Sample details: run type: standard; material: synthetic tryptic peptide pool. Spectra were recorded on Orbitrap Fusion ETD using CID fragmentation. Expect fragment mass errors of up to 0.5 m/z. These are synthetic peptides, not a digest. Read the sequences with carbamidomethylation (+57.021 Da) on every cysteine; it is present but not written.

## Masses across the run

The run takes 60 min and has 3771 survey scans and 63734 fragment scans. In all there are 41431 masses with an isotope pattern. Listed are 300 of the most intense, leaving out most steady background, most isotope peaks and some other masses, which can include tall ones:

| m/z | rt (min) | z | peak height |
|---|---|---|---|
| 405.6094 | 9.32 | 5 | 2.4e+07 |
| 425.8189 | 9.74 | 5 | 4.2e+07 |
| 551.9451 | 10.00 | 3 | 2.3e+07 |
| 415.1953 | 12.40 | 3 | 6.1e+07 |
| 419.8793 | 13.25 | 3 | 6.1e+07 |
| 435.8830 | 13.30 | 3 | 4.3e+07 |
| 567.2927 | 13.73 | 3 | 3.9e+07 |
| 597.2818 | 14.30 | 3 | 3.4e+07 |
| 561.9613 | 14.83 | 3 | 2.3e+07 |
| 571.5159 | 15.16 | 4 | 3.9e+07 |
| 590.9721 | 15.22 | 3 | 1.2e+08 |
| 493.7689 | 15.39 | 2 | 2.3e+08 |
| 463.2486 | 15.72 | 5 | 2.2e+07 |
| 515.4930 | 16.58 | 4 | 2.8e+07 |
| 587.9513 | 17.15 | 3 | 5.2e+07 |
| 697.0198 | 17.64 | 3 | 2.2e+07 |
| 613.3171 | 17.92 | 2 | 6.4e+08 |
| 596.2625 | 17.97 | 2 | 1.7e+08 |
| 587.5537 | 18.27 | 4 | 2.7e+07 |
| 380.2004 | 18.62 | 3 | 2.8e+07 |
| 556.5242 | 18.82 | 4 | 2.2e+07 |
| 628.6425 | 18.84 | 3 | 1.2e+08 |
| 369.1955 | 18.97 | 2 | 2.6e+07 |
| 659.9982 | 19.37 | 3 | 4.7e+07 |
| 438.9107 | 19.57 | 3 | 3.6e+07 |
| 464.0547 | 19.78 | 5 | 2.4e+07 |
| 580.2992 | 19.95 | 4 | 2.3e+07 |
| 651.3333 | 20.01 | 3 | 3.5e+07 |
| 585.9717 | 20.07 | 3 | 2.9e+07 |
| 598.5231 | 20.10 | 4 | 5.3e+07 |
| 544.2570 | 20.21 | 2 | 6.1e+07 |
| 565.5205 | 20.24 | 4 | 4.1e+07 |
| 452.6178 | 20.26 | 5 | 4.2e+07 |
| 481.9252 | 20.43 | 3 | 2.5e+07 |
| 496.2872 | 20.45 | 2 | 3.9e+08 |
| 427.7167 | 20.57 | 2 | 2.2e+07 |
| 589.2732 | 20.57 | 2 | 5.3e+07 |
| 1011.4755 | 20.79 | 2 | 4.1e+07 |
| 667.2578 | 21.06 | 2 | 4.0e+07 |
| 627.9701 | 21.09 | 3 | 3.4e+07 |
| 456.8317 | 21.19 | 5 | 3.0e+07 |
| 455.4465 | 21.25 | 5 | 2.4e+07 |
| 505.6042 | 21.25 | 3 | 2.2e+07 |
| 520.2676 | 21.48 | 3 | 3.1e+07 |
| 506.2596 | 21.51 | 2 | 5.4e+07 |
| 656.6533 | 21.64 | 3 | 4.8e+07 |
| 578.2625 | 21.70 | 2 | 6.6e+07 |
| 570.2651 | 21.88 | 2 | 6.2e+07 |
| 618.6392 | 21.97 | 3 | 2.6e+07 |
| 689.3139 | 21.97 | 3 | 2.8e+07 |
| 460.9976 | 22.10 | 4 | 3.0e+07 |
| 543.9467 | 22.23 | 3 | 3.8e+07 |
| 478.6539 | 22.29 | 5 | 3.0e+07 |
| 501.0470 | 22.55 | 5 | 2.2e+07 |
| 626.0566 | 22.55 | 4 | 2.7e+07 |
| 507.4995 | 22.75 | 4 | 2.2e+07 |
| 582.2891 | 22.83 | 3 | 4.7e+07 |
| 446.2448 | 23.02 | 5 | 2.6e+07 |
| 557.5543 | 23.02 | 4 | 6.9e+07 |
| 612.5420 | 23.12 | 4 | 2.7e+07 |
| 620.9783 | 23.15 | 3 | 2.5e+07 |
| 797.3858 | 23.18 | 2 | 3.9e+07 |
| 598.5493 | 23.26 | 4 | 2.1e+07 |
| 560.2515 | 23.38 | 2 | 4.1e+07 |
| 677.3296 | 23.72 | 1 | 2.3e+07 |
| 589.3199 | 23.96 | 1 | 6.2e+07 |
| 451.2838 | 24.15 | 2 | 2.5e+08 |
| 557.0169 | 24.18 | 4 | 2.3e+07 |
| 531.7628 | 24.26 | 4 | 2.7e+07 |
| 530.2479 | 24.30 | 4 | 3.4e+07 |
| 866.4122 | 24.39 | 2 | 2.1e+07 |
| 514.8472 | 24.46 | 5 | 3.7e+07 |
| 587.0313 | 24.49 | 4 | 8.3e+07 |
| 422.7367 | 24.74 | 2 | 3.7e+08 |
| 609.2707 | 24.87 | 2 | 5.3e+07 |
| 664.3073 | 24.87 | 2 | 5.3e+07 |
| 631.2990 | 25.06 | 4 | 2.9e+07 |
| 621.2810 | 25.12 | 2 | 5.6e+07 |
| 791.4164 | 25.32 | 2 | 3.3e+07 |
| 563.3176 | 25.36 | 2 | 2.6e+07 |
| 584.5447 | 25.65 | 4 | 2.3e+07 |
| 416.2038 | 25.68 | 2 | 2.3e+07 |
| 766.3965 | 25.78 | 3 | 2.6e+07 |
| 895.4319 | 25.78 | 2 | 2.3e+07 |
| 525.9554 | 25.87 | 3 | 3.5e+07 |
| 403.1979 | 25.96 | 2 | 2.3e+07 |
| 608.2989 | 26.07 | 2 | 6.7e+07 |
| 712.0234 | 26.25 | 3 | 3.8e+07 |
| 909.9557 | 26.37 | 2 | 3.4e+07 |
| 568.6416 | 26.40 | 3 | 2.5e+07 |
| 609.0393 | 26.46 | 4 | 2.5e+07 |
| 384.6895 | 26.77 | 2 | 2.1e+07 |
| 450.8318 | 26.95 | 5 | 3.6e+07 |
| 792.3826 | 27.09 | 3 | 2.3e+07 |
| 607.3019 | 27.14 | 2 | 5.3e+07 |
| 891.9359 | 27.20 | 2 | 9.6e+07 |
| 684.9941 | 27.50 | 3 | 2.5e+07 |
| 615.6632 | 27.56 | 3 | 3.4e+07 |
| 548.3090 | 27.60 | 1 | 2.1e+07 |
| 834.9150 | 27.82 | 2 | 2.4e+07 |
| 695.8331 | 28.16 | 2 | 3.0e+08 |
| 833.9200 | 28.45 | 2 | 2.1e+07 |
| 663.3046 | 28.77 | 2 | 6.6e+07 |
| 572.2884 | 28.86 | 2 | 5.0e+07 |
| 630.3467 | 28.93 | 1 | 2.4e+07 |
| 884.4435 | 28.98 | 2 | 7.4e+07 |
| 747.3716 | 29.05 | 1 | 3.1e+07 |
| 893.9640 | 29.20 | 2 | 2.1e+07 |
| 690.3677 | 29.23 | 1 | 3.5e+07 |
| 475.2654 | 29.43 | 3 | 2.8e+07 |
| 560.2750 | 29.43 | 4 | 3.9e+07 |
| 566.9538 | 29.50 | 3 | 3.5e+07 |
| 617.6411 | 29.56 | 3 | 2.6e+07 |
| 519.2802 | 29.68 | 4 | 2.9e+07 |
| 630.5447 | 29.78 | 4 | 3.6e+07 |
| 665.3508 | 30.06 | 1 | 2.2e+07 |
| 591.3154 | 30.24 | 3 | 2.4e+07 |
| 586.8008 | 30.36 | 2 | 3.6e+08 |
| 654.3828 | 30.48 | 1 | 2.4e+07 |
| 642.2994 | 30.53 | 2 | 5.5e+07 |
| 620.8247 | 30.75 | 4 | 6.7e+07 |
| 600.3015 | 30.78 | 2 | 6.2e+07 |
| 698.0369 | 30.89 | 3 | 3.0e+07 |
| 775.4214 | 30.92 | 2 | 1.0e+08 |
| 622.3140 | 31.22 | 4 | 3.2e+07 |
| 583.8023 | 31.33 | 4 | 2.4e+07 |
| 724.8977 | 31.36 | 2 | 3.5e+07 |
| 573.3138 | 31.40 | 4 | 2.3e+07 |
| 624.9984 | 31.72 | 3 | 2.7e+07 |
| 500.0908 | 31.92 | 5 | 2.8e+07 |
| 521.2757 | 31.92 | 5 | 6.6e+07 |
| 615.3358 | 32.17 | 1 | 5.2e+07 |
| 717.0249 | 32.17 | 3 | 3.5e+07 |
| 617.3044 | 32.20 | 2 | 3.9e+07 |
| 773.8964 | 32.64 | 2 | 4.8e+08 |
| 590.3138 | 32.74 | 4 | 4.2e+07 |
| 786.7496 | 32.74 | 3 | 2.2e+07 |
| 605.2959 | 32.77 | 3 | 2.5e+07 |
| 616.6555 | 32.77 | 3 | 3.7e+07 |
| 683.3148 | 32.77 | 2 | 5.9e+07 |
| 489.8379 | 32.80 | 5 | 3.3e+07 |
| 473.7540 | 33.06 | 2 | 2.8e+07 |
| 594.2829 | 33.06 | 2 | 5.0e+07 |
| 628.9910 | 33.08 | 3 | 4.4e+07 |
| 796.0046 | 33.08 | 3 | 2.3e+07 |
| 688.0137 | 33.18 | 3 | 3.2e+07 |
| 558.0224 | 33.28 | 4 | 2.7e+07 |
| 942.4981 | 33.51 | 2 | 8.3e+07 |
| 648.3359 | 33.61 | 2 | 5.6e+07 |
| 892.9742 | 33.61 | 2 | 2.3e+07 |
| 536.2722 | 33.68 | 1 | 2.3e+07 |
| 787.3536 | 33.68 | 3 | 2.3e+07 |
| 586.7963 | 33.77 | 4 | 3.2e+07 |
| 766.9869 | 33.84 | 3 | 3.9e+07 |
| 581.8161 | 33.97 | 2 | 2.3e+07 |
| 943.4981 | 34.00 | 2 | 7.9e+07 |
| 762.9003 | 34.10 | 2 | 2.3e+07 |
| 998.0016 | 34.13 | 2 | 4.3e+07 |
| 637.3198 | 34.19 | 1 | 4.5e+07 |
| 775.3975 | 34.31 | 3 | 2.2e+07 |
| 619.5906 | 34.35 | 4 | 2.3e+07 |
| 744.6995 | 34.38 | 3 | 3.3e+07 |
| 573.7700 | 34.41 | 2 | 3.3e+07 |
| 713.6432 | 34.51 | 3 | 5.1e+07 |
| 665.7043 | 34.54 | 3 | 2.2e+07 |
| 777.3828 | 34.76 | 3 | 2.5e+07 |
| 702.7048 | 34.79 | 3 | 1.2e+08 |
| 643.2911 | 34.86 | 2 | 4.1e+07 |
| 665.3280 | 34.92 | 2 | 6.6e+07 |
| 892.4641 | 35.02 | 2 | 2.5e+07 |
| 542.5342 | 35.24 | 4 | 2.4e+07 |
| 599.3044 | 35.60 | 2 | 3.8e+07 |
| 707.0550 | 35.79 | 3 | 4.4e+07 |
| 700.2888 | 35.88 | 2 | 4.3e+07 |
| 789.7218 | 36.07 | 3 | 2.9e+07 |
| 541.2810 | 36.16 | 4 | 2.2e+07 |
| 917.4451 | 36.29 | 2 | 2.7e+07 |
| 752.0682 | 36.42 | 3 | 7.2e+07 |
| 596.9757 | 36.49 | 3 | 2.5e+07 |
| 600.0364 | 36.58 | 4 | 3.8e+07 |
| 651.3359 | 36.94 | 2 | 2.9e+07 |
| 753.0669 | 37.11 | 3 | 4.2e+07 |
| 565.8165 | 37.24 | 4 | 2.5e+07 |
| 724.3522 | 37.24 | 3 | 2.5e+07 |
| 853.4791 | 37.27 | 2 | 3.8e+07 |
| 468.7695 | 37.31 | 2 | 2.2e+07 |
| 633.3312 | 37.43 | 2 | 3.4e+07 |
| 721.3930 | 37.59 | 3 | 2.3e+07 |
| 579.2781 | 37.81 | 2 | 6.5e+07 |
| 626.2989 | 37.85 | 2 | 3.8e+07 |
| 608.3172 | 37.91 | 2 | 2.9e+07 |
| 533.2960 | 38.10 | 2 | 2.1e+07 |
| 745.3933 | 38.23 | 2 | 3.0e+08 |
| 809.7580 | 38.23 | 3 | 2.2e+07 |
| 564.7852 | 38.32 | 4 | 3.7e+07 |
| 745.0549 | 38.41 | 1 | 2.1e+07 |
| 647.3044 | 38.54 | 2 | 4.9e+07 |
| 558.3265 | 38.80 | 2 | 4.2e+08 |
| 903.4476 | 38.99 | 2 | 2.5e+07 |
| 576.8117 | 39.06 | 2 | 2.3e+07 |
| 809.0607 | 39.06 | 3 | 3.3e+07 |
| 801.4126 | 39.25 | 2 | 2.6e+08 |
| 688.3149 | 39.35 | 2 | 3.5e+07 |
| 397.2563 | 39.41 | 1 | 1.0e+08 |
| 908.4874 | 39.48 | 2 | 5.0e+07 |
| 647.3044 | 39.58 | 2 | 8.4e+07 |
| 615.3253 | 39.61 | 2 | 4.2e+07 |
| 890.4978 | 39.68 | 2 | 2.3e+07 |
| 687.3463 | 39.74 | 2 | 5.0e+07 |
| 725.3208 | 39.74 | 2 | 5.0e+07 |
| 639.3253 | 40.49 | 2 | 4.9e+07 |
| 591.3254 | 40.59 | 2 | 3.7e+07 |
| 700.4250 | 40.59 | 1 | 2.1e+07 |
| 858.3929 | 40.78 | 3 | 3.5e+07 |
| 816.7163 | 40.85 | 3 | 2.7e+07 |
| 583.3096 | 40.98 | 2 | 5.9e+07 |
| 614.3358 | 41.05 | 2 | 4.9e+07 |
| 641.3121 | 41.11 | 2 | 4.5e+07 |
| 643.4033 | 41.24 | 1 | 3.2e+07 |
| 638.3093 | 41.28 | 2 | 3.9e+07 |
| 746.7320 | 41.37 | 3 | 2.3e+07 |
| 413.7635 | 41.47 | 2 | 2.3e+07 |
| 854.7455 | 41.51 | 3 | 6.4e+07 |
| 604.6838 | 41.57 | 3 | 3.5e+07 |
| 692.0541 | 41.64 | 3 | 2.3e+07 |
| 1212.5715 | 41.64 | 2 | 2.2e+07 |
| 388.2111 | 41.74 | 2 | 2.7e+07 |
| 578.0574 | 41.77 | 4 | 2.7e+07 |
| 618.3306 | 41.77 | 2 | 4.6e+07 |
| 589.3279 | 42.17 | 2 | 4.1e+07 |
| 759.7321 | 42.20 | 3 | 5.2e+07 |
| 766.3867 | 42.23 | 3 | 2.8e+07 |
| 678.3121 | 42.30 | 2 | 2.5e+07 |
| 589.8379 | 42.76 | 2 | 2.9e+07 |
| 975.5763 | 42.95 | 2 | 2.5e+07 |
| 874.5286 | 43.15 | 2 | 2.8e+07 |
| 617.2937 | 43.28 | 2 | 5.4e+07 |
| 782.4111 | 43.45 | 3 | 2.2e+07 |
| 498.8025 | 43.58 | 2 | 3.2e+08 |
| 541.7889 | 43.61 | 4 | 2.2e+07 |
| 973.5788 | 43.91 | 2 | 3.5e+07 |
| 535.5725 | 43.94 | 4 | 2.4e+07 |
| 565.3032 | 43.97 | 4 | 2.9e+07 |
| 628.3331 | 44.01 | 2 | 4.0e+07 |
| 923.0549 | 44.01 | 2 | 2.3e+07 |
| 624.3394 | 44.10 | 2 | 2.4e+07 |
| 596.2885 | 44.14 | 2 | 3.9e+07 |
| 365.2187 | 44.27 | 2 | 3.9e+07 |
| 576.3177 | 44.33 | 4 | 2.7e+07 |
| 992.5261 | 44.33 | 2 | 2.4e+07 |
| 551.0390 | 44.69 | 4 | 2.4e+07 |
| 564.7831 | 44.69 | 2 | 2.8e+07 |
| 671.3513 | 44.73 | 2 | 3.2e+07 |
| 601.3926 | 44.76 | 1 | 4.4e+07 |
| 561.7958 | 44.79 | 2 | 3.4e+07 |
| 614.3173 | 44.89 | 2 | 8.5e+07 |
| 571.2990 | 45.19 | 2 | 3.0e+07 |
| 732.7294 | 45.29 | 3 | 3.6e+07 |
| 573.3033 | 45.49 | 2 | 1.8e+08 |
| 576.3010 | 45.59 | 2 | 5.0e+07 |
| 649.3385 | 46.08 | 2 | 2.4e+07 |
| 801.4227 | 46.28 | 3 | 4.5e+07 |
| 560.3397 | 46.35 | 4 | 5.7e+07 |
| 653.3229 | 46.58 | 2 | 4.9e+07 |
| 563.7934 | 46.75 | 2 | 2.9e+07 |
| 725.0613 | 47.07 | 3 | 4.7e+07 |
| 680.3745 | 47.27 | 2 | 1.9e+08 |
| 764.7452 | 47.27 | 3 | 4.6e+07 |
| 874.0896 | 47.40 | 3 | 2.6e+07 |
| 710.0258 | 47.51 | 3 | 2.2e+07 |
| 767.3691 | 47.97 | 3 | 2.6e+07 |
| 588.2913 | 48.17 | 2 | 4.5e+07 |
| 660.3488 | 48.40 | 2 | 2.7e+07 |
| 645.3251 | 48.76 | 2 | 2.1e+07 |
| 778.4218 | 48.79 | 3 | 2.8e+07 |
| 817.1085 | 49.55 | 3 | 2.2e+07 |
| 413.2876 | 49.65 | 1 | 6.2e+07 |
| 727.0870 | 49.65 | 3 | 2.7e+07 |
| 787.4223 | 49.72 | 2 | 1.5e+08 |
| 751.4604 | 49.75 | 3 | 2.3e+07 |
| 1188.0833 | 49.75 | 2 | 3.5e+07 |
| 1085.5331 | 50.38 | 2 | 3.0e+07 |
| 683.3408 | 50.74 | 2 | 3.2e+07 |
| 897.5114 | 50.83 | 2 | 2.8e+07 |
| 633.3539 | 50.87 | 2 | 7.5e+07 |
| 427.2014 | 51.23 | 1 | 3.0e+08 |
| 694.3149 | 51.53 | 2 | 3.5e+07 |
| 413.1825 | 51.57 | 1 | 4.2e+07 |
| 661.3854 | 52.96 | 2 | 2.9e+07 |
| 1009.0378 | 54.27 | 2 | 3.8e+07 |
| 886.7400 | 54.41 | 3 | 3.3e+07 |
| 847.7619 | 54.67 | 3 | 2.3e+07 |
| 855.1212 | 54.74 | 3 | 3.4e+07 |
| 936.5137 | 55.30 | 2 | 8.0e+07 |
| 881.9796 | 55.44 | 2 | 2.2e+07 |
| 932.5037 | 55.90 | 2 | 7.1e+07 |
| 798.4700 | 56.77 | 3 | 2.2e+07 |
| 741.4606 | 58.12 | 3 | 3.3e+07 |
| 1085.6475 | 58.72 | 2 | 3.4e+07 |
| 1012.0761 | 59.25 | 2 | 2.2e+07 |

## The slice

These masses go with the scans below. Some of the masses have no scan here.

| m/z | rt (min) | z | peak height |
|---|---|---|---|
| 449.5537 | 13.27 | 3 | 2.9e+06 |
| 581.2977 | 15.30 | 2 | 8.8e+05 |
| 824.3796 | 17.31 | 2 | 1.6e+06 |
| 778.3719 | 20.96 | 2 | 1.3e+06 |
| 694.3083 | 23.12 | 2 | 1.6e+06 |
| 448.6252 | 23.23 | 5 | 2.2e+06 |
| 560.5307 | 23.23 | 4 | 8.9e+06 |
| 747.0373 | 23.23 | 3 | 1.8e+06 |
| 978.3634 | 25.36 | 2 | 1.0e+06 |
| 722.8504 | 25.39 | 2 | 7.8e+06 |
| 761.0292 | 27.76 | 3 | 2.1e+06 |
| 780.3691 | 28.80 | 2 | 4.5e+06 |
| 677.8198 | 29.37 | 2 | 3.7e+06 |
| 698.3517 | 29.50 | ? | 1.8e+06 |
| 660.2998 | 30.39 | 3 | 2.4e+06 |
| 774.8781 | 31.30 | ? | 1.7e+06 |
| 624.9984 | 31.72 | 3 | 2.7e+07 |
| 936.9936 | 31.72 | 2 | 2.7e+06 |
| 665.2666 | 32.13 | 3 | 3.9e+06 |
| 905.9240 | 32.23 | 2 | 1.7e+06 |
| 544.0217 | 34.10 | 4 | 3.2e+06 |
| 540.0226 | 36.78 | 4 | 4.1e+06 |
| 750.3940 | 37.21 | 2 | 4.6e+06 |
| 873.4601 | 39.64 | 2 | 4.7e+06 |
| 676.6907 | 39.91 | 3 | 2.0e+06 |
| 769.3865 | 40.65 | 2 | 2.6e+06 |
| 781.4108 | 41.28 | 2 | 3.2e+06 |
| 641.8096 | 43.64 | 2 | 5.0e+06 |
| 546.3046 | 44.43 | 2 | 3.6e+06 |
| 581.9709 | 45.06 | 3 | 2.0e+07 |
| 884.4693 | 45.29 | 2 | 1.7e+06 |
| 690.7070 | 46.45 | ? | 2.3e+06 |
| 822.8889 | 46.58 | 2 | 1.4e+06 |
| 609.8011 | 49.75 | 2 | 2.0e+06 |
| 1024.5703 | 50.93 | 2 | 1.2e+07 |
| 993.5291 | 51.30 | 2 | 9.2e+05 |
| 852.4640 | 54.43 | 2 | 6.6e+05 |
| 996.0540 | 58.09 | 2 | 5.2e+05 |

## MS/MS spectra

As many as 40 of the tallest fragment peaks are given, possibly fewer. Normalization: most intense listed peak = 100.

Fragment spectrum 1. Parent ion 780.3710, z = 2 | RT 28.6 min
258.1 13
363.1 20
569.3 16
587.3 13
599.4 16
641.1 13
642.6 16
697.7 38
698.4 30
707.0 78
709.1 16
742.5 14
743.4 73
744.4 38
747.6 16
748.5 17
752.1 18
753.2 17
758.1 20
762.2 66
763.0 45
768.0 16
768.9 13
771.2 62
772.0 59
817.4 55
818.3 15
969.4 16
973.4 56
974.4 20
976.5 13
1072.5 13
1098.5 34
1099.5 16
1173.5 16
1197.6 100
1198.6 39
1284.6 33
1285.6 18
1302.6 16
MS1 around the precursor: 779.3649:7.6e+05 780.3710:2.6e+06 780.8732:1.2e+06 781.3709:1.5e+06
ID: WAETVRPEEVSQE
Confidence in the match: 0.99
Peak labels:
b10	1197.6
b12^2+	707.0
b6	743.4
parent-H2O^2+	771.2
y8	973.4
y7	817.4
b10 isotope	1198.6
b6 isotope	744.4
b9	1098.5
b11	1284.6
y3	363.1
y8 isotope	974.4
b10^2+	599.4
b8	969.4
b5-H2O	569.3
y11	1302.6
b9 isotope	1099.5
y10	1173.5
y7 isotope	818.3
y9	1072.5
b2	258.1
b5	587.3

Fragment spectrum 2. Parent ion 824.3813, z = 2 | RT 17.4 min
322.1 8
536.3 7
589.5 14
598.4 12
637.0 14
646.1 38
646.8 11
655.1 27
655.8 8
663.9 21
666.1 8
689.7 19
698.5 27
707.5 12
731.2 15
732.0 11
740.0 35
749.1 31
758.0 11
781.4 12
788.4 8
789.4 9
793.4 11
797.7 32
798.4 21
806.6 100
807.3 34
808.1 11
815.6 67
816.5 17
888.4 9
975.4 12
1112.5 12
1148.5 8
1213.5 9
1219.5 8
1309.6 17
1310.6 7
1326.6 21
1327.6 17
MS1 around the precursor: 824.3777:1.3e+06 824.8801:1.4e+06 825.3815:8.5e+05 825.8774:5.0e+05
ID: QTHPTNSTSGTTLSTD
Confidence in the match: 0.90
Peak labels:
parent-H2O^2+	815.6
b7-NH3 or b15-H2O^2+	749.1
b13^2+	663.9
b13	1326.6
b13-NH3	1309.6
b13 isotope	1327.6
y6	637.0
b14^2+	707.5
b11	1112.5
y8	781.4
b15^2+	758.0
b12	1213.5
y3	322.1
b13-NH3 isotope	1310.6
y5	536.3

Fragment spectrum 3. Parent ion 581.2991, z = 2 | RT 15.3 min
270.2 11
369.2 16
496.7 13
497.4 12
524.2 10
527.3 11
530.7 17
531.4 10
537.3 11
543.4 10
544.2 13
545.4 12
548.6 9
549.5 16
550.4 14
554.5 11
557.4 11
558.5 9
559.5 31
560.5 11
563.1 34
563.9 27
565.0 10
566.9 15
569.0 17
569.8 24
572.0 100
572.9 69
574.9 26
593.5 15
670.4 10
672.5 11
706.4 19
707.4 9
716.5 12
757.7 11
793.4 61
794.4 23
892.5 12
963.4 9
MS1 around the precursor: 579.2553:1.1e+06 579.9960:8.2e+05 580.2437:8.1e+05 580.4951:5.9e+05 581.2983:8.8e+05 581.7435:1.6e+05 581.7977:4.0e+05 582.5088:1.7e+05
ID: TPAVSGSNSVSR
Confidence in the match: 0.90
Peak labels:
parent-H2O^2+	572.0
y8	793.4
y8 isotope	794.4
y7	706.4
b4	369.2
y9	892.5
b3	270.2
y7 isotope	707.4
y10	963.4

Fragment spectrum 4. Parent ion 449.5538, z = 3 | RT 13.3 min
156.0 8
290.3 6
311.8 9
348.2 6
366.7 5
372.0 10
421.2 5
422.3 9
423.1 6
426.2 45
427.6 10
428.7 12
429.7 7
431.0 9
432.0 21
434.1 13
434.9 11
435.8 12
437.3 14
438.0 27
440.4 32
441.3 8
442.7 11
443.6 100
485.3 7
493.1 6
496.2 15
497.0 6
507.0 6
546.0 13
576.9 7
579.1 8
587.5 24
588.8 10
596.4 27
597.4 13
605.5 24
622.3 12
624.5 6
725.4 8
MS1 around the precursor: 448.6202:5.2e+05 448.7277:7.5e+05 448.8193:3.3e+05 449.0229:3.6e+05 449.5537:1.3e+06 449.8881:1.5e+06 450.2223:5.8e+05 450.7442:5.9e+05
ID: HGTSLTQHEVTH
Confidence in the match: 0.99
Peak labels:
parent-H2O^3+	443.6
y7^2+	426.2
b11^2+ or y11-H2O^2+	596.4
y11^2+	605.5
b8^2+	432.0
b5 or b9^2+	496.2
b10^2+	546.0
y5	622.3
y5^2+	311.8
y1	156.0
b7	725.4
y4	485.3
y10^2+	576.9
b6-H2O^2+	290.3
y6-H2O^2+	366.7

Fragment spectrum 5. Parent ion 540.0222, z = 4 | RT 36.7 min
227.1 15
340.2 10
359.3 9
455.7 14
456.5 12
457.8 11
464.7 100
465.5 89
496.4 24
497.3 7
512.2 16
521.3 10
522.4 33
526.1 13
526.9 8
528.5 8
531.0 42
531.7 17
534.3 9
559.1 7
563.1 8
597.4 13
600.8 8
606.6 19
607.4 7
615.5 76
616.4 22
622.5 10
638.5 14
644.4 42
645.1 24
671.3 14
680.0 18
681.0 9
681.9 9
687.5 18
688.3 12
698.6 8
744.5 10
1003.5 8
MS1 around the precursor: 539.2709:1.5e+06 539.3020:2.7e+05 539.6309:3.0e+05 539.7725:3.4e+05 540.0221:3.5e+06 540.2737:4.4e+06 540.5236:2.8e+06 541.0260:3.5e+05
ID: PELMAEKDSLDPSFTHALR
Confidence in the match: 0.99
Peak labels:
y8^2+	464.7
b11^2+	615.5
y17^3+	644.4
y9^2+	522.4
y4	496.4
y18^3+	687.5
y12^2+	680.0
b2	227.1
b6	671.3
y5	597.4
b8^2+	457.8
y11^2+	622.5
y6	744.5
b3	340.2
y3	359.3
y15^3+	563.1
y4 isotope	497.3

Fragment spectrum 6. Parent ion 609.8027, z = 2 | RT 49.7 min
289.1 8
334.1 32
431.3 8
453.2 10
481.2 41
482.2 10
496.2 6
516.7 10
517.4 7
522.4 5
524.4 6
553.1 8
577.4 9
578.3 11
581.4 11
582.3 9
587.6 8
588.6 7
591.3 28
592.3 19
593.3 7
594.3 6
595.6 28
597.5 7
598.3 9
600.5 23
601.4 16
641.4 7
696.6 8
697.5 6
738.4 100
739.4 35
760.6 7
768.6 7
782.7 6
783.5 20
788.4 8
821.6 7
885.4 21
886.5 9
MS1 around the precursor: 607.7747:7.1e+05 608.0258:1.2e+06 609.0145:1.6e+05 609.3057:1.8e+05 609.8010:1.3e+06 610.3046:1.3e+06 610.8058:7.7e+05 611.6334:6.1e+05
ID: DAFFPPLHQF
Confidence in the match: 0.99
Peak labels:
y6	738.4
b4	481.2
y6 isotope	739.4
b3	334.1
y7	885.4
b5	578.3
y8^2+	516.7
a4	453.2
b4 isotope	482.2
y7 isotope	886.5
y3	431.3
b7	788.4
y5	641.4

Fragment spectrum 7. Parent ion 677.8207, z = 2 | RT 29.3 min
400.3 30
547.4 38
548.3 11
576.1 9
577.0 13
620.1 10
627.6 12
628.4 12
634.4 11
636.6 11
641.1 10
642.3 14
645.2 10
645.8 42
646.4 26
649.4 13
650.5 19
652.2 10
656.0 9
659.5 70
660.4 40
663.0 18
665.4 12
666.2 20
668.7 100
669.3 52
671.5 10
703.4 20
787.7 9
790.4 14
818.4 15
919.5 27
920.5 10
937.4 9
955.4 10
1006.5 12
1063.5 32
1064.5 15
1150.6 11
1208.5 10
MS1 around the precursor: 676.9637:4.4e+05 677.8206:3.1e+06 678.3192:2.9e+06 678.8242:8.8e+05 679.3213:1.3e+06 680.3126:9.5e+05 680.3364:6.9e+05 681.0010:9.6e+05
ID: M(+15.99)GSGSTDGVFGPVK
Confidence in the match: 0.99
Peak labels:
parent-H2O^2+	668.7
y5	547.4
y11	1063.5
y4	400.3
y9	919.5
y6	646.4
y7	703.4
y11 isotope	1064.5
y8	818.4
b9-H2O	790.4
y6-H2O	628.4
y10	1006.5
y12	1150.6
y5 isotope	548.3
y9 isotope	920.5
b7	652.2
b10	955.4
b13	1208.5
b10-H2O	937.4

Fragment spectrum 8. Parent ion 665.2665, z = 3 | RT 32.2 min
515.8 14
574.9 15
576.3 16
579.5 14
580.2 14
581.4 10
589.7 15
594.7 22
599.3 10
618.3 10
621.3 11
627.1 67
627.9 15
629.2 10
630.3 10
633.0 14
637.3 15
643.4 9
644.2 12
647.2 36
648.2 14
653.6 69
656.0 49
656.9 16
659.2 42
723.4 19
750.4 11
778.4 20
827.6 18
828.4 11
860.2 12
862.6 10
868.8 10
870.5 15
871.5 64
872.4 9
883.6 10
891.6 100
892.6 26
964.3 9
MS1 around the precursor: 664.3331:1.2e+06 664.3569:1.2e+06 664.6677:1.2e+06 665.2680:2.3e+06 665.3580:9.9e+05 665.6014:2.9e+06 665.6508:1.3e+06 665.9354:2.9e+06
ID: DHSVCYSDCFFYHEK
Confidence in the match: 0.99
Peak labels:
y14^3+	627.1
y13^2+	871.5
y11^2+	778.4
y5	723.4
y4	576.3
y6	870.5
y7^2+	515.8
b13^2+	860.2
b5	599.3
b8	964.3

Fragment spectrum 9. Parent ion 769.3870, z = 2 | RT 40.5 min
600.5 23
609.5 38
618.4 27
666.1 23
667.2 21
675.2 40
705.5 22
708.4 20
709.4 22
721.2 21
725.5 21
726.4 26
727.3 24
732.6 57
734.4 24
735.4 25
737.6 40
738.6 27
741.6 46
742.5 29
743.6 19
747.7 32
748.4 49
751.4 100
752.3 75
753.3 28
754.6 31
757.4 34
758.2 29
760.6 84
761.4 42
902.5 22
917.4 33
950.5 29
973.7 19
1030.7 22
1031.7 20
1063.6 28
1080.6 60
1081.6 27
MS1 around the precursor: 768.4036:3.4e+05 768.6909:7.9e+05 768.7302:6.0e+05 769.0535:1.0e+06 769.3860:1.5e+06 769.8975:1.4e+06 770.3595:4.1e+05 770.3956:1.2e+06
ID: unidentified

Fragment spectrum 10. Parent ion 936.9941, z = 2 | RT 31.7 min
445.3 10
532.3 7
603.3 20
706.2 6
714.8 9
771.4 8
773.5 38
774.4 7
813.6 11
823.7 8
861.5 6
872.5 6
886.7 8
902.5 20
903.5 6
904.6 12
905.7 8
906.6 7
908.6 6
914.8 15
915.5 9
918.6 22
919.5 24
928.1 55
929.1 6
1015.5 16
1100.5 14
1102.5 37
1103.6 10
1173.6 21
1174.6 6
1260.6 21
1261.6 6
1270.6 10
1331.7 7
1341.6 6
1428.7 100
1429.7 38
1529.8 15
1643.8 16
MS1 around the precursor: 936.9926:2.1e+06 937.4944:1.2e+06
ID: TKNTPASASLEGLAQTAGR
Confidence in the match: 0.99
Peak labels:
y15	1428.7
parent-H2O^2+	928.1
y15 isotope	1429.7
y8	773.5
y11	1102.5
y13	1260.6
y12	1173.6
y6	603.3
y9	902.5
y17	1643.8
y10	1015.5
y16	1529.8
b11	1100.5
y17-H2O^2+	813.6
b4	445.3
y11 isotope	1103.6
b13	1270.6
y15^2+	714.8
b8	771.4
y18^2+	886.7
y8 isotope	774.4
y14	1331.7
y5	532.3
y9 isotope	903.5
b14	1341.6
y13 isotope	1261.6
y12 isotope	1174.6

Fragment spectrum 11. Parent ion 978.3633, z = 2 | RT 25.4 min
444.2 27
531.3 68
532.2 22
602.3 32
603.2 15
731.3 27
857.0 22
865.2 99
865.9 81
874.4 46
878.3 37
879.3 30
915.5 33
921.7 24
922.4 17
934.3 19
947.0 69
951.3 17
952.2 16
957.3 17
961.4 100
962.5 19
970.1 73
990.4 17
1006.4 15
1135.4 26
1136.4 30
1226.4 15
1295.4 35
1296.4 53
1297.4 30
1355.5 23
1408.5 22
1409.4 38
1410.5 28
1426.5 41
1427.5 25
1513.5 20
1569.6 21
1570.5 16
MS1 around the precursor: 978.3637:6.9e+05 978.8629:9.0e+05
ID: NLCCLCEQM(+15.99)EASCQH
Confidence in the match: 0.99
Peak labels:
y13^2+	865.2
y4	531.3
y7	878.3
y10	1295.4
y5	602.3
y6	731.3
y3	444.2
y9	1135.4
y11	1408.5
y4 isotope	532.2
y8	1006.4
y5 isotope	603.2

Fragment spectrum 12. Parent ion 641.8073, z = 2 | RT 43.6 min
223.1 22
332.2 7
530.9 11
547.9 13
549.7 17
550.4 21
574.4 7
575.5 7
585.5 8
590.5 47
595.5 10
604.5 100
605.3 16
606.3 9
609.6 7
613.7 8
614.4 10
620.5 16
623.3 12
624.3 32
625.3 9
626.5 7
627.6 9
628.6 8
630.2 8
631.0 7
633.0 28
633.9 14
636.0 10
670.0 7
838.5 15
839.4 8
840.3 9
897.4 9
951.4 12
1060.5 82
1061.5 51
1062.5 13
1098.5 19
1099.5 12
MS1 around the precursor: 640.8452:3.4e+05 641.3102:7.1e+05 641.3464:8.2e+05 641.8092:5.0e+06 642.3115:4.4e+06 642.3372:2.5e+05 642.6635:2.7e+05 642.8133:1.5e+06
ID: ALFLEHEGYFG
Confidence in the match: 0.99
Peak labels:
b10^2+	604.5
b9	1060.5
b9 isotope	1061.5
parent-H2O^2+	633.0
y2	223.1
y9	1098.5
y9^2+	549.7
y7	838.5
y8	951.4
y9 isotope	1099.5
b9^2+	530.9
b8	897.4
y7 isotope	839.4
b3	332.2
b5	574.4

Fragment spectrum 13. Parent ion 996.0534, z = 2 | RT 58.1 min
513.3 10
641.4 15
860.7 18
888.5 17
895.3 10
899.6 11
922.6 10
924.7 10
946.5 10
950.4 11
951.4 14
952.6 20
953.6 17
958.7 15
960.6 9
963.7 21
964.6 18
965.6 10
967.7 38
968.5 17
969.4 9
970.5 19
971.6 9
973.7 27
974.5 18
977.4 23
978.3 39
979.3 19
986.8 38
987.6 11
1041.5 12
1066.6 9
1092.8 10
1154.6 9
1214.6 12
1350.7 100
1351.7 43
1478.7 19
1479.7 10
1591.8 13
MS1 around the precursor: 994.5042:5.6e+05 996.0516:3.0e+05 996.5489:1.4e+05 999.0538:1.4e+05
ID: SQAILQPVLAAEDFTIFK
Confidence in the match: 0.90
Peak labels:
y12	1350.7
y12 isotope	1351.7
parent-H2O^2+	986.8
y17^2+	952.6
y8	970.5
y13	1478.7
y16^2+	888.5
b6	641.4
y14	1591.8
y9	1041.5
b9	950.4
b5	513.3
y13 isotope	1479.7
y8 isotope	971.6
y10	1154.6

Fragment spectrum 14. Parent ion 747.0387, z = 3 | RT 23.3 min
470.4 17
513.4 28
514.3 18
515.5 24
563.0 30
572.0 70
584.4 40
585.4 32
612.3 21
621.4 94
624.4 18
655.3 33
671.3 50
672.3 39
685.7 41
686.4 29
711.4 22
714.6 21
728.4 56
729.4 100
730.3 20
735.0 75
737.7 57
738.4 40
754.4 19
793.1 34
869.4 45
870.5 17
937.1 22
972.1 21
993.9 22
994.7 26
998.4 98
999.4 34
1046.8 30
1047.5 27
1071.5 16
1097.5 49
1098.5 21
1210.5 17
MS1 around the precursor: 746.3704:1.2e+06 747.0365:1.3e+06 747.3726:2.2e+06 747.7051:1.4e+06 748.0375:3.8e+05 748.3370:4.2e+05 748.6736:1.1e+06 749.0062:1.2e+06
ID: APQHKGHTTALVEDVCQGYK
Confidence in the match: 0.90
Peak labels:
y8	998.4
b12^2+	621.4
b11^2+	572.0
y9	1097.5
y7	869.4
b13^2+	685.7
b7-H2O	738.4
b15^2+	793.1
y8 isotope	999.4
y5	655.3
b11-H2O^2+	563.0
b10^2+	515.5
b17^2+	937.1
y17^2+	972.1
b12-H2O^2+	612.3
y9 isotope	1098.5
y6	754.4
y7 isotope	870.5
y10	1210.5

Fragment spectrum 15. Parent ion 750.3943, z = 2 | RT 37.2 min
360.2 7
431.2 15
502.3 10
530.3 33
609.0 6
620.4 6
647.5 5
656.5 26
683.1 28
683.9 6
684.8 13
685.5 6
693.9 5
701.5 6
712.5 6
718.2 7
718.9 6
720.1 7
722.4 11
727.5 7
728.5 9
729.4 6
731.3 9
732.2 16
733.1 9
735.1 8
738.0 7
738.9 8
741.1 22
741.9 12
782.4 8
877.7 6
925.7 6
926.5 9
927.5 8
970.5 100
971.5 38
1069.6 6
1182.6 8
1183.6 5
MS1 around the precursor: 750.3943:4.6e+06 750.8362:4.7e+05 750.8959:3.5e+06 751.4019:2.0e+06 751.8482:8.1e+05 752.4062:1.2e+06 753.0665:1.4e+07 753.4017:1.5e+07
ID: MEVAVPVKQEAEGL
Confidence in the match: 0.99
Peak labels:
y9	970.5
y9 isotope	971.5
b5	530.3
b12^2+	656.5
parent-H2O^2+	741.1
b4	431.2
y13^2+ or b13^2+	684.8
a5	502.3
b11	1182.6
b3	360.2
y10	1069.6
y12^2+	620.4
b11 isotope	1183.6

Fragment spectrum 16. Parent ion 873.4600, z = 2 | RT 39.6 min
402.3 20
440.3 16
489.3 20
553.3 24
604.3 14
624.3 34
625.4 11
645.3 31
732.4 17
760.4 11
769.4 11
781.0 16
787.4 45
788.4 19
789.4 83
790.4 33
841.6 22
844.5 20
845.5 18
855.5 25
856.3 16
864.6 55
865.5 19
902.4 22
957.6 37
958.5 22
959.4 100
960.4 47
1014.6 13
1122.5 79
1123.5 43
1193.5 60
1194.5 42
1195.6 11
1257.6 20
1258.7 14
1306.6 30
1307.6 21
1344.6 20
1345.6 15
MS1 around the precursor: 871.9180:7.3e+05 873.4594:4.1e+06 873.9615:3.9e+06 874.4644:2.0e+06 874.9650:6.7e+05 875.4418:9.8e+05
ID: PSAALLAYGIGQDSPTGK
Confidence in the match: 0.99
Peak labels:
y10	959.4
y8	789.4
y11	1122.5
y12	1193.5
parent-H2O^2+	864.6
y10 isotope	960.4
b8	787.4
y11 isotope	1123.5
y12 isotope	1194.5
b10	957.6
b7	624.3
y8 isotope	790.4
y13	1306.6
b6	553.3
y9	902.4
b10 isotope	958.5
y13 isotope	1307.6
b13	1257.6
b9	844.5
y5	489.3
b14	1344.6
y4	402.3
b8 isotope	788.4
y7	732.4
b5	440.3
b14 isotope	1345.6
y6	604.3
b13 isotope	1258.7
b11	1014.6
b7 isotope	625.4
b8-H2O	769.4

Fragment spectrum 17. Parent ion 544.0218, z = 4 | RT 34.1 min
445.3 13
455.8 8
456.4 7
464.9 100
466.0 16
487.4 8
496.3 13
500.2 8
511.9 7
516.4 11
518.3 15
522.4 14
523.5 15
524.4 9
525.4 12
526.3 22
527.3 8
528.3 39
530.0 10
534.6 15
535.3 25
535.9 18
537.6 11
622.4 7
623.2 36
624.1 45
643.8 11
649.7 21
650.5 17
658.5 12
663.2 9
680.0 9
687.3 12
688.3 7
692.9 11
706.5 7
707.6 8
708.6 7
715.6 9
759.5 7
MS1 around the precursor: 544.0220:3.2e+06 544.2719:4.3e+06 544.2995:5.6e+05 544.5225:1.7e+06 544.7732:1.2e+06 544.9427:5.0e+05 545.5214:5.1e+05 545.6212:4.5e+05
Relative to scan 5, this peptide measures about 16.00 Da heavier. Recurring here: that scan's y4, y8^2+, y9^2+, y11^2+ and y12^2+. Moved by the same mass, divided by the ion's charge: scan 5's b6 to 687.3, b11^2+ to 623.2.
ID: PELM(+15.99)AEKDSLDPSFTHALR
Confidence in the match: 0.99
Peak labels:
y8^2+	464.9
b11^2+	623.2
y9^2+	522.4
y4	496.3
b6	687.3
b13^2+	715.6
y12^2+	680.0
b6 isotope	688.3
y11^2+	622.4

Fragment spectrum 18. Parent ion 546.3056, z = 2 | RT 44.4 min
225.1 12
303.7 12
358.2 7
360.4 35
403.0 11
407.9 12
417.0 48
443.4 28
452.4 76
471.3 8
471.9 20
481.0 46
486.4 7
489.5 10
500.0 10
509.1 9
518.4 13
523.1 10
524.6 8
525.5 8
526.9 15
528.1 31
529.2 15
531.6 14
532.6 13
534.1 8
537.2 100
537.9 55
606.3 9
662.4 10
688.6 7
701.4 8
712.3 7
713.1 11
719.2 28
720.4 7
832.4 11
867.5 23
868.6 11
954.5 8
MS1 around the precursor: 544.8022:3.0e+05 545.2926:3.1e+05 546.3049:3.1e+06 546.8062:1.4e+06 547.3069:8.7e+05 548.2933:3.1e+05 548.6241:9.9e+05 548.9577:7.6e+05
ID: HSPFHLLAGL
Confidence in the match: 0.99
Peak labels:
parent-H2O^2+	537.2
b8^2+	452.4
b7^2+	417.0
b9^2+	481.0
b6^2+	360.4
b6	719.2
y8	867.5
b2	225.1
b7	832.4
y8 isotope	868.6
b5	606.3
b6-H2O	701.4
y9	954.5
y5	486.4

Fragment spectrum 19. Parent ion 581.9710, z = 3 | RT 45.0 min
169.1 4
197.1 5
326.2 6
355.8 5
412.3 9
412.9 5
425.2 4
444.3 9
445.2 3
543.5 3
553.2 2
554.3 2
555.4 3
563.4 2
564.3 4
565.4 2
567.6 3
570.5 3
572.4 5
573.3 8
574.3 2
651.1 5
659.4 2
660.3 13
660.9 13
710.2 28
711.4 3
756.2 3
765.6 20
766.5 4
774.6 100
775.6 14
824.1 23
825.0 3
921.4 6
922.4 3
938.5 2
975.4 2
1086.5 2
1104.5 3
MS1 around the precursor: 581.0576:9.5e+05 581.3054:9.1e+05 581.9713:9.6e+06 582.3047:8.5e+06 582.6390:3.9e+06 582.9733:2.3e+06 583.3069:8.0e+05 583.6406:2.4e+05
ID: PVEVFSFDLHEPLSK
Confidence in the match: 0.99
Peak labels:
y13^2+	774.6
y12^2+ or y6	710.2
y14^2+	824.1
y13-H2O^2+	765.6
y11^2+	660.3
y7^2+	412.3
y4	444.3
y5	573.3
b3	326.2
b8	921.4
b2	197.1
b5	572.4
y6^2+	355.8
a2	169.1
b4	425.2
y5-H2O	555.4
b8 isotope	922.4
y9^2+	543.5
b13^2+	756.2
y4 isotope	445.2
y8	938.5
b6	659.4
y5 isotope	574.3

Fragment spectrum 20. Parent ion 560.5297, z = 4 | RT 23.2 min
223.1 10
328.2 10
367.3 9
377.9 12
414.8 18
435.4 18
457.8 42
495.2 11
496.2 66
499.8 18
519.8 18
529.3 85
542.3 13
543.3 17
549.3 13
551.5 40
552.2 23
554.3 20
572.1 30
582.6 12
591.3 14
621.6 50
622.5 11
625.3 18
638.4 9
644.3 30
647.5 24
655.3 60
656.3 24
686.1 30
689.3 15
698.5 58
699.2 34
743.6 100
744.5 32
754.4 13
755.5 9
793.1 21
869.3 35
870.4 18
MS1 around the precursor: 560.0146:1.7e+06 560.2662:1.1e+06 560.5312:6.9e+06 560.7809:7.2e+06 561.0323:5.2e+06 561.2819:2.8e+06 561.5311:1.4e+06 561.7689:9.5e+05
Same neutral mass as scan 14, at another charge and at about the same time. Recurring here: scan 14's b11^2+, b12^2+, b13^2+, b15^2+, y5, y6 and y7.
ID: APQHKGHTTALVEDVCQGYK
Confidence in the match: 0.90
Peak labels:
b14^2+	743.6
b15^3+	529.3
b14^3+	496.2
y5	655.3
b19^3+	698.5
b12^2+	621.6
b13^3+	457.8
y7	869.3
b11^2+	572.1
b13^2+	686.1
b18^3+	644.3
y5 isotope	656.3
b15^2+	793.1
y7^2+	435.4
y8^2+	499.8
y7 isotope	870.4
b12^3+	414.8
a6	591.3
y9^2+	549.3
y6	754.4
b16^3+	582.6
y6^2+	377.9
y4	495.2
y5^2+	328.2
y3	367.3

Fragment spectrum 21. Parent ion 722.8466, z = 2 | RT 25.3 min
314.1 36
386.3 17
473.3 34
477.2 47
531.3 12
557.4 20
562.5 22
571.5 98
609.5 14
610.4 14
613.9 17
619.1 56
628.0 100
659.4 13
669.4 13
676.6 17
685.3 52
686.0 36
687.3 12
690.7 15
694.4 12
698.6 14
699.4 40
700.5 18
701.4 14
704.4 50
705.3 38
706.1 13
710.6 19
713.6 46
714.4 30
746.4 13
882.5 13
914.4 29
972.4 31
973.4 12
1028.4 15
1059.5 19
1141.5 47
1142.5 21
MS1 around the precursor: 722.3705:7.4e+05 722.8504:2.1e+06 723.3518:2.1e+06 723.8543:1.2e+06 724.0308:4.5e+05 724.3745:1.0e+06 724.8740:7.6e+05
ID: AADKSPESQNLIDG
Confidence in the match: 0.90
Peak labels:
b12^2+	628.0
b11^2+	571.5
b13^2+	685.3
b11	1141.5
parent-H2O^2+	713.6
b7	699.4
b5	473.3
y9	972.4
b9	914.4
b11 isotope	1142.5
y10	1059.5
b7 isotope	700.5
b4	386.3
b10	1028.4
y6	659.4
y7	746.4
y9 isotope	973.4
y5	531.3
y13^2+	687.3

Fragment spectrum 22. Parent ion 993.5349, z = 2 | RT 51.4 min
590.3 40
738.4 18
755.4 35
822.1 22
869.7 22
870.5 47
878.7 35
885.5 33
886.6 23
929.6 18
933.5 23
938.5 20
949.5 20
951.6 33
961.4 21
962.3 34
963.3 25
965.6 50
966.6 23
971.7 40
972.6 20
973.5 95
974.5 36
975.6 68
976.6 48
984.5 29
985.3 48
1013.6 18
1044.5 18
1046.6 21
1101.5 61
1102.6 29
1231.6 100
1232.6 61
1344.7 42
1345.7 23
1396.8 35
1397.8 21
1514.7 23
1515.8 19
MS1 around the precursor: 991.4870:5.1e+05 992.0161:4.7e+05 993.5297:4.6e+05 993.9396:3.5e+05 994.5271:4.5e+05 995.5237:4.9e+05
ID: TELQGLIGQLDEVSLEKN
Confidence in the match: 0.90
Peak labels:
y11	1231.6
y11 isotope	1232.6
y12	1344.7
y5	590.3
b13	1396.8
b7	755.4
y16^2+	878.7
parent-H2O^2+	984.5
y8	933.5
y12 isotope	1345.7
y14	1514.7
y15^2+	822.1
y16-H2O^2+	869.7
y9	1046.6
b13 isotope	1397.8
y14 isotope	1515.8
b7-NH3	738.4

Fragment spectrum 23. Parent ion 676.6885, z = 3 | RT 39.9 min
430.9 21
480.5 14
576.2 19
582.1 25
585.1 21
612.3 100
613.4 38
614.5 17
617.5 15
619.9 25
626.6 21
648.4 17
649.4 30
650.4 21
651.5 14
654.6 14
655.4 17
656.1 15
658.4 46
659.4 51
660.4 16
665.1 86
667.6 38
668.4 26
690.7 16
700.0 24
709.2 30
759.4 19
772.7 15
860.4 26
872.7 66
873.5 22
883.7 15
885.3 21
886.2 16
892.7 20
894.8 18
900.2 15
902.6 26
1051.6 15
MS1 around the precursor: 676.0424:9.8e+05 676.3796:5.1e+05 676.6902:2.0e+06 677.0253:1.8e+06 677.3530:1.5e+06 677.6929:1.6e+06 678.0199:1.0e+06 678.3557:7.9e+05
ID: EELIDKLEVVTM(+15.99)PSPSPK
Confidence in the match: 0.90
Peak labels:
y6	612.3
y6 isotope	613.4
b12^2+	709.2
y8	860.4
b12-H2O^2+	700.0
b11-H2O^2+	626.6
y8^2+	430.9
b10^2+	585.1
y16^2+	885.3
y7	759.4
y14^2+	772.7
y9^2+	480.5

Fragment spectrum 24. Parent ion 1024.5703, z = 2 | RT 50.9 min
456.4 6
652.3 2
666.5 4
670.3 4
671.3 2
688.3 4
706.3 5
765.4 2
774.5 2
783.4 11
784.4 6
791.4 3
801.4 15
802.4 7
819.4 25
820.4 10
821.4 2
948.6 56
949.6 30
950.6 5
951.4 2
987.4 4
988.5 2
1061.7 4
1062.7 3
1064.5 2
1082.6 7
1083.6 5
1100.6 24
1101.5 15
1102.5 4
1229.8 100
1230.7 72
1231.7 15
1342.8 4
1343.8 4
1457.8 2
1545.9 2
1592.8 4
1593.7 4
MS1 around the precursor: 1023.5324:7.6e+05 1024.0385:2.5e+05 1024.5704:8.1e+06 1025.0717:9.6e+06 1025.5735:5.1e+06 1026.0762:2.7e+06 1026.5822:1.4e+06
ID: SSTDLSDIPALPANPIPVIK
Confidence in the match: 0.90
Peak labels:
y12	1229.8
y12 isotope	1230.7
y9	948.6
y9 isotope	949.6
b8	819.4
b11	1100.6
b11 isotope	1101.5
b8-H2O	801.4
b8 isotope	820.4
b11-H2O	1082.6
y4	456.4
b7	706.3
y10	1061.7
y13	1342.8
b16 isotope	1593.7
b10	987.4
y13 isotope	1343.8
b7-H2O	688.3
b16	1592.8
y6	666.5
a8	791.4
y10 isotope	1062.7
y14	1457.8
b10 isotope	988.5

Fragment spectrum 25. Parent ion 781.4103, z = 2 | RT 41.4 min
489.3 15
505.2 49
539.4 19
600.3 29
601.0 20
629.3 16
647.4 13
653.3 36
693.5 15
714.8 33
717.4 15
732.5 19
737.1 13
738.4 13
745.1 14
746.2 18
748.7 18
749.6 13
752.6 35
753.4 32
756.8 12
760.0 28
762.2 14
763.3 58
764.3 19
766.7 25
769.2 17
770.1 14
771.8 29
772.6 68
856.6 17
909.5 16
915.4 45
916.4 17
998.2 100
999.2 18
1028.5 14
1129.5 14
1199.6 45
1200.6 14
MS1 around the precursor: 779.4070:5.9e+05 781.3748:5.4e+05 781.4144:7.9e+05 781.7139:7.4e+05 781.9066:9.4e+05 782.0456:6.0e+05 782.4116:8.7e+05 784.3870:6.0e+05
ID: VGLYTIYVNPANTH
Confidence in the match: 0.90
Peak labels:
parent-H2O^2+	772.6
y8	915.4
y6	653.3
y7	752.6
y5	539.4
y8 isotope	916.4
b8	909.5
b6-H2O	629.3
y10	1129.5
y9	1028.5
b6	647.4

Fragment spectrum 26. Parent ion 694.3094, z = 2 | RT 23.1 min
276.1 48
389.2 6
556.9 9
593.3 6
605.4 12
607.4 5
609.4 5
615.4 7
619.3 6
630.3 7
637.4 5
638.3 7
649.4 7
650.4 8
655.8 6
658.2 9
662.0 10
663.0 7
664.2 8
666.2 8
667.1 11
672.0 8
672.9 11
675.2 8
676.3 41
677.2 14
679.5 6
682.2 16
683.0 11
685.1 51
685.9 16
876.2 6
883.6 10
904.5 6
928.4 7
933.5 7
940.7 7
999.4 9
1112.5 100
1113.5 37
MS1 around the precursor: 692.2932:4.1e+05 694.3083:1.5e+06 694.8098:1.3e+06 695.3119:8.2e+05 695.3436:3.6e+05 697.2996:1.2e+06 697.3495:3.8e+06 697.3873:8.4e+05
ID: SPDSCRPQALPC
Confidence in the match: 0.99
Peak labels:
b10	1112.5
y2	276.1
b10 isotope	1113.5
b11^2+	605.4
b10^2+	556.9
b9	999.4
a6	675.2
b8	928.4
y10-H2O^2+	593.3
y3	389.2

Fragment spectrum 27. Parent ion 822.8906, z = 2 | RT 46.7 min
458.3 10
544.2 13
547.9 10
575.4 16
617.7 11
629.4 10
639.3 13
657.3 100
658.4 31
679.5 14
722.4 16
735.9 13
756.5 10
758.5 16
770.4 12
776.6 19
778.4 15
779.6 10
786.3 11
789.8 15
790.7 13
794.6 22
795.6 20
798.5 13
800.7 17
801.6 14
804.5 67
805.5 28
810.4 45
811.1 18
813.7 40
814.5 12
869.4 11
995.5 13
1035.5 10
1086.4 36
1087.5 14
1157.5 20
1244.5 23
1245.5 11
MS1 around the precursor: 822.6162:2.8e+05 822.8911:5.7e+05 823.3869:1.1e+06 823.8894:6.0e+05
ID: SSLLSAGCFFGDEVR
Confidence in the match: 0.99
Peak labels:
parent-H2O^2+	813.7
y9	1086.4
y11	1244.5
y10	1157.5
b8	776.6
y6	722.4
y5	575.4
b8-H2O	758.5
y12^2+	679.5
y9 isotope	1087.5
y13^2+	735.9
y11 isotope	1245.5
y7	869.4

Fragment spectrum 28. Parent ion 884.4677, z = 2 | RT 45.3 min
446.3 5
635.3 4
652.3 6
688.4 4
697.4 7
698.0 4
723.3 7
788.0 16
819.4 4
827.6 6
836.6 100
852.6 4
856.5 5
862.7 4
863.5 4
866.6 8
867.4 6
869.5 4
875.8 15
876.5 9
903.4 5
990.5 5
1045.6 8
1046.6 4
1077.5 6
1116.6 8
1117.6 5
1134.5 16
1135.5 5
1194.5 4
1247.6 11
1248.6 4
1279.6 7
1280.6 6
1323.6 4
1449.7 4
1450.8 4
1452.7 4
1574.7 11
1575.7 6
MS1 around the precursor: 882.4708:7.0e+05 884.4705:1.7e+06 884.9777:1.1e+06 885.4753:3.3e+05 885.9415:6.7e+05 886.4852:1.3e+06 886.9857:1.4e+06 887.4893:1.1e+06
ID: LIHEPSAALLAYGIGQD
Confidence in the match: 0.90
Peak labels:
y8	836.6
parent-H2O^2+	875.8
b11	1116.6
b10	1045.6
b12	1279.6
y7	723.3
y6	652.3
b12 isotope	1280.6
b11 isotope	1117.6
b14	1449.7
b10 isotope	1046.6
y6-NH3	635.3
b14 isotope	1450.8

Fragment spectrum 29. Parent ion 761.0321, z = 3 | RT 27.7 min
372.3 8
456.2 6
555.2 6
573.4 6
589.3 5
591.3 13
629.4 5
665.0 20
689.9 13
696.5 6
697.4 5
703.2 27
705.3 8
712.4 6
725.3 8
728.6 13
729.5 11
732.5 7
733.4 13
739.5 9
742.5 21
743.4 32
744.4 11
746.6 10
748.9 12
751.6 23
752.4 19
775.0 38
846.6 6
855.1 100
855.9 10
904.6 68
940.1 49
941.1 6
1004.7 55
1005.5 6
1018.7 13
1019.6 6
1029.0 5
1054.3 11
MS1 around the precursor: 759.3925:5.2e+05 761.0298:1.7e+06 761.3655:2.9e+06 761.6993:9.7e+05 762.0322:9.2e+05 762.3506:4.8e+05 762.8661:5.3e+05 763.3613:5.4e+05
ID: SSVEAVCGYGSQEALPM(+15.99)RPAR
Confidence in the match: 0.99
Peak labels:
y15^2+	855.1
y16^2+	904.6
y18^2+	1004.7
y17^2+	940.1
y14^2+	775.0
y6	743.4
y19^3+	703.2
y12^2+	665.0
b19^2+	1018.7
b7	733.4
y19^2+ or b20^2+	1054.3
y6 isotope	744.4
y13^2+	746.6
y6-H2O	725.3
y6^2+	372.3
b6-H2O	555.2
b5-H2O	456.2
b6	573.4
y5-NH3	629.4

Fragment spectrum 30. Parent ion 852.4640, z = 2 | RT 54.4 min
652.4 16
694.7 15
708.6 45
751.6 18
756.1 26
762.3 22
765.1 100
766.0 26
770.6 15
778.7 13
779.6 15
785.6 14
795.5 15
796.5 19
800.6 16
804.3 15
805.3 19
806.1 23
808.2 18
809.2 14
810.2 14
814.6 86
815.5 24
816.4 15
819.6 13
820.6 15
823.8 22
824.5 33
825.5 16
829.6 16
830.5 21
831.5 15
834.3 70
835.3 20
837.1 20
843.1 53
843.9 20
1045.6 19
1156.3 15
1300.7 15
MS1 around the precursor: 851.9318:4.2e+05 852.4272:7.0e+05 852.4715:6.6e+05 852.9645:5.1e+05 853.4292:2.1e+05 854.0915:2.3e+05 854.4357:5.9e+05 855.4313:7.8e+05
ID: no reliable match

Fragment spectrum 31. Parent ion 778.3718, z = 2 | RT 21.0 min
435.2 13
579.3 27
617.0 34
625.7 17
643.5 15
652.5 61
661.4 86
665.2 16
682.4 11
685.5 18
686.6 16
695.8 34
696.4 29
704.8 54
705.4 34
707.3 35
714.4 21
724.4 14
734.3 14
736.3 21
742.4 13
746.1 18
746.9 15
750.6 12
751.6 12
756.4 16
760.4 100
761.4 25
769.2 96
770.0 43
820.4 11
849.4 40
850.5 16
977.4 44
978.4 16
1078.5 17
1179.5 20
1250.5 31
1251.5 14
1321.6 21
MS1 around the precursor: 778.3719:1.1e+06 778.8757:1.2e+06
ID: HSPAGSQALQTTAASE
Confidence in the match: 0.99
Peak labels:
parent-H2O^2+	769.2
b14^2+	661.4
b15^2+	704.8
b10	977.4
b9	849.4
y7	707.3
b13	1250.5
y6	579.3
b14	1321.6
b8	736.3
b12	1179.5
b11	1078.5
b7	665.2
b9 isotope	850.5
b10 isotope	978.4
b13 isotope	1251.5
y8	820.4

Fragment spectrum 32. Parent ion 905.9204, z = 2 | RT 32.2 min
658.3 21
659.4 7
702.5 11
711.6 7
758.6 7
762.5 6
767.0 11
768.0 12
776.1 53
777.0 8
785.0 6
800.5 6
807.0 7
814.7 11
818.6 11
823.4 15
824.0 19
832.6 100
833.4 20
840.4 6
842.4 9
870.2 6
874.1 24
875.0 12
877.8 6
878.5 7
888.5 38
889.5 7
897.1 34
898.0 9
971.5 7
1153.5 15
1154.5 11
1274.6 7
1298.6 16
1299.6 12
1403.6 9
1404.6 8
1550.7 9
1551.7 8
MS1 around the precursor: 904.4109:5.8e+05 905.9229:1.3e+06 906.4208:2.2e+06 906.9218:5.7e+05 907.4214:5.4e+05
ID: LESTARPSESSEEFLE
Confidence in the match: 0.99
Peak labels:
b15^2+	832.6
b14^2+ or y14-H2O^2+	776.1
parent-H2O^2+	897.1
b6	658.3
y10	1153.5
b13^2+	702.5
y10 isotope	1154.5
b14	1550.7
b8	842.4
b13	1403.6
b13 isotope	1404.6
b6 isotope	659.4
b9	971.5
b12	1274.6
y7	840.4
y14^2+	785.0

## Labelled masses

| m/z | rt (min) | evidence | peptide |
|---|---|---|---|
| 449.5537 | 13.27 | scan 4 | HGTSLTQHEVTH |
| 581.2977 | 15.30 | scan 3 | TPAVSGSNSVSR |
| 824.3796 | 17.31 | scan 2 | QTHPTNSTSGTTLSTD |
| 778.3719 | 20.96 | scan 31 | HSPAGSQALQTTAASE |
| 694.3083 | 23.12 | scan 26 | SPDSCRPQALPC |
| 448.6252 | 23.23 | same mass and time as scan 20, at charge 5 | APQHKGHTTALVEDVCQGYK |
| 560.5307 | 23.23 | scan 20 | APQHKGHTTALVEDVCQGYK |
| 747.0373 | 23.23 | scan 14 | APQHKGHTTALVEDVCQGYK |
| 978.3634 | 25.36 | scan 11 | NLCCLCEQM(+15.99)EASCQH |
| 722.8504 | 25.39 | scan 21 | AADKSPESQNLIDG |
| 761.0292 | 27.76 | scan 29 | SSVEAVCGYGSQEALPM(+15.99)RPAR |
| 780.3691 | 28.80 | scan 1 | WAETVRPEEVSQE |
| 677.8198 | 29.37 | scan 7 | M(+15.99)GSGSTDGVFGPVK |
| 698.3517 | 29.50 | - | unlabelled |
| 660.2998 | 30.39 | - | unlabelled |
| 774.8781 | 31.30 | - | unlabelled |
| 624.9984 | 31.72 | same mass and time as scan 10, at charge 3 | TKNTPASASLEGLAQTAGR |
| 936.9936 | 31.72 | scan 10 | TKNTPASASLEGLAQTAGR |
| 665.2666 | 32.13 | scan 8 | DHSVCYSDCFFYHEK |
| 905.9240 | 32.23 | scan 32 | LESTARPSESSEEFLE |
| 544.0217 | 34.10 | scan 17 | PELM(+15.99)AEKDSLDPSFTHALR |
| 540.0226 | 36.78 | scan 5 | PELMAEKDSLDPSFTHALR |
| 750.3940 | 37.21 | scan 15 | MEVAVPVKQEAEGL |
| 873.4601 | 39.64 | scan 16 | PSAALLAYGIGQDSPTGK |
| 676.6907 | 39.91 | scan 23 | EELIDKLEVVTM(+15.99)PSPSPK |
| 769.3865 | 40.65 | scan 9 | unlabelled |
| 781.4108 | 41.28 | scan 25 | VGLYTIYVNPANTH |
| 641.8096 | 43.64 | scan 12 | ALFLEHEGYFG |
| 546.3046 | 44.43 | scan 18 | HSPFHLLAGL |
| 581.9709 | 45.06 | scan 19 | PVEVFSFDLHEPLSK |
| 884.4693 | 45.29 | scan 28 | LIHEPSAALLAYGIGQD |
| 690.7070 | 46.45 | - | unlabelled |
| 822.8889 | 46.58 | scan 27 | SSLLSAGCFFGDEVR |
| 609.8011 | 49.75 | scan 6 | DAFFPPLHQF |
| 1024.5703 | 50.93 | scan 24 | SSTDLSDIPALPANPIPVIK |
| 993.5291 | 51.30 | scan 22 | TELQGLIGQLDEVSLEKN |
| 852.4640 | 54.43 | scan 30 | unlabelled |
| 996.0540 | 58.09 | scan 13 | SQAILQPVLAAEDFTIFK |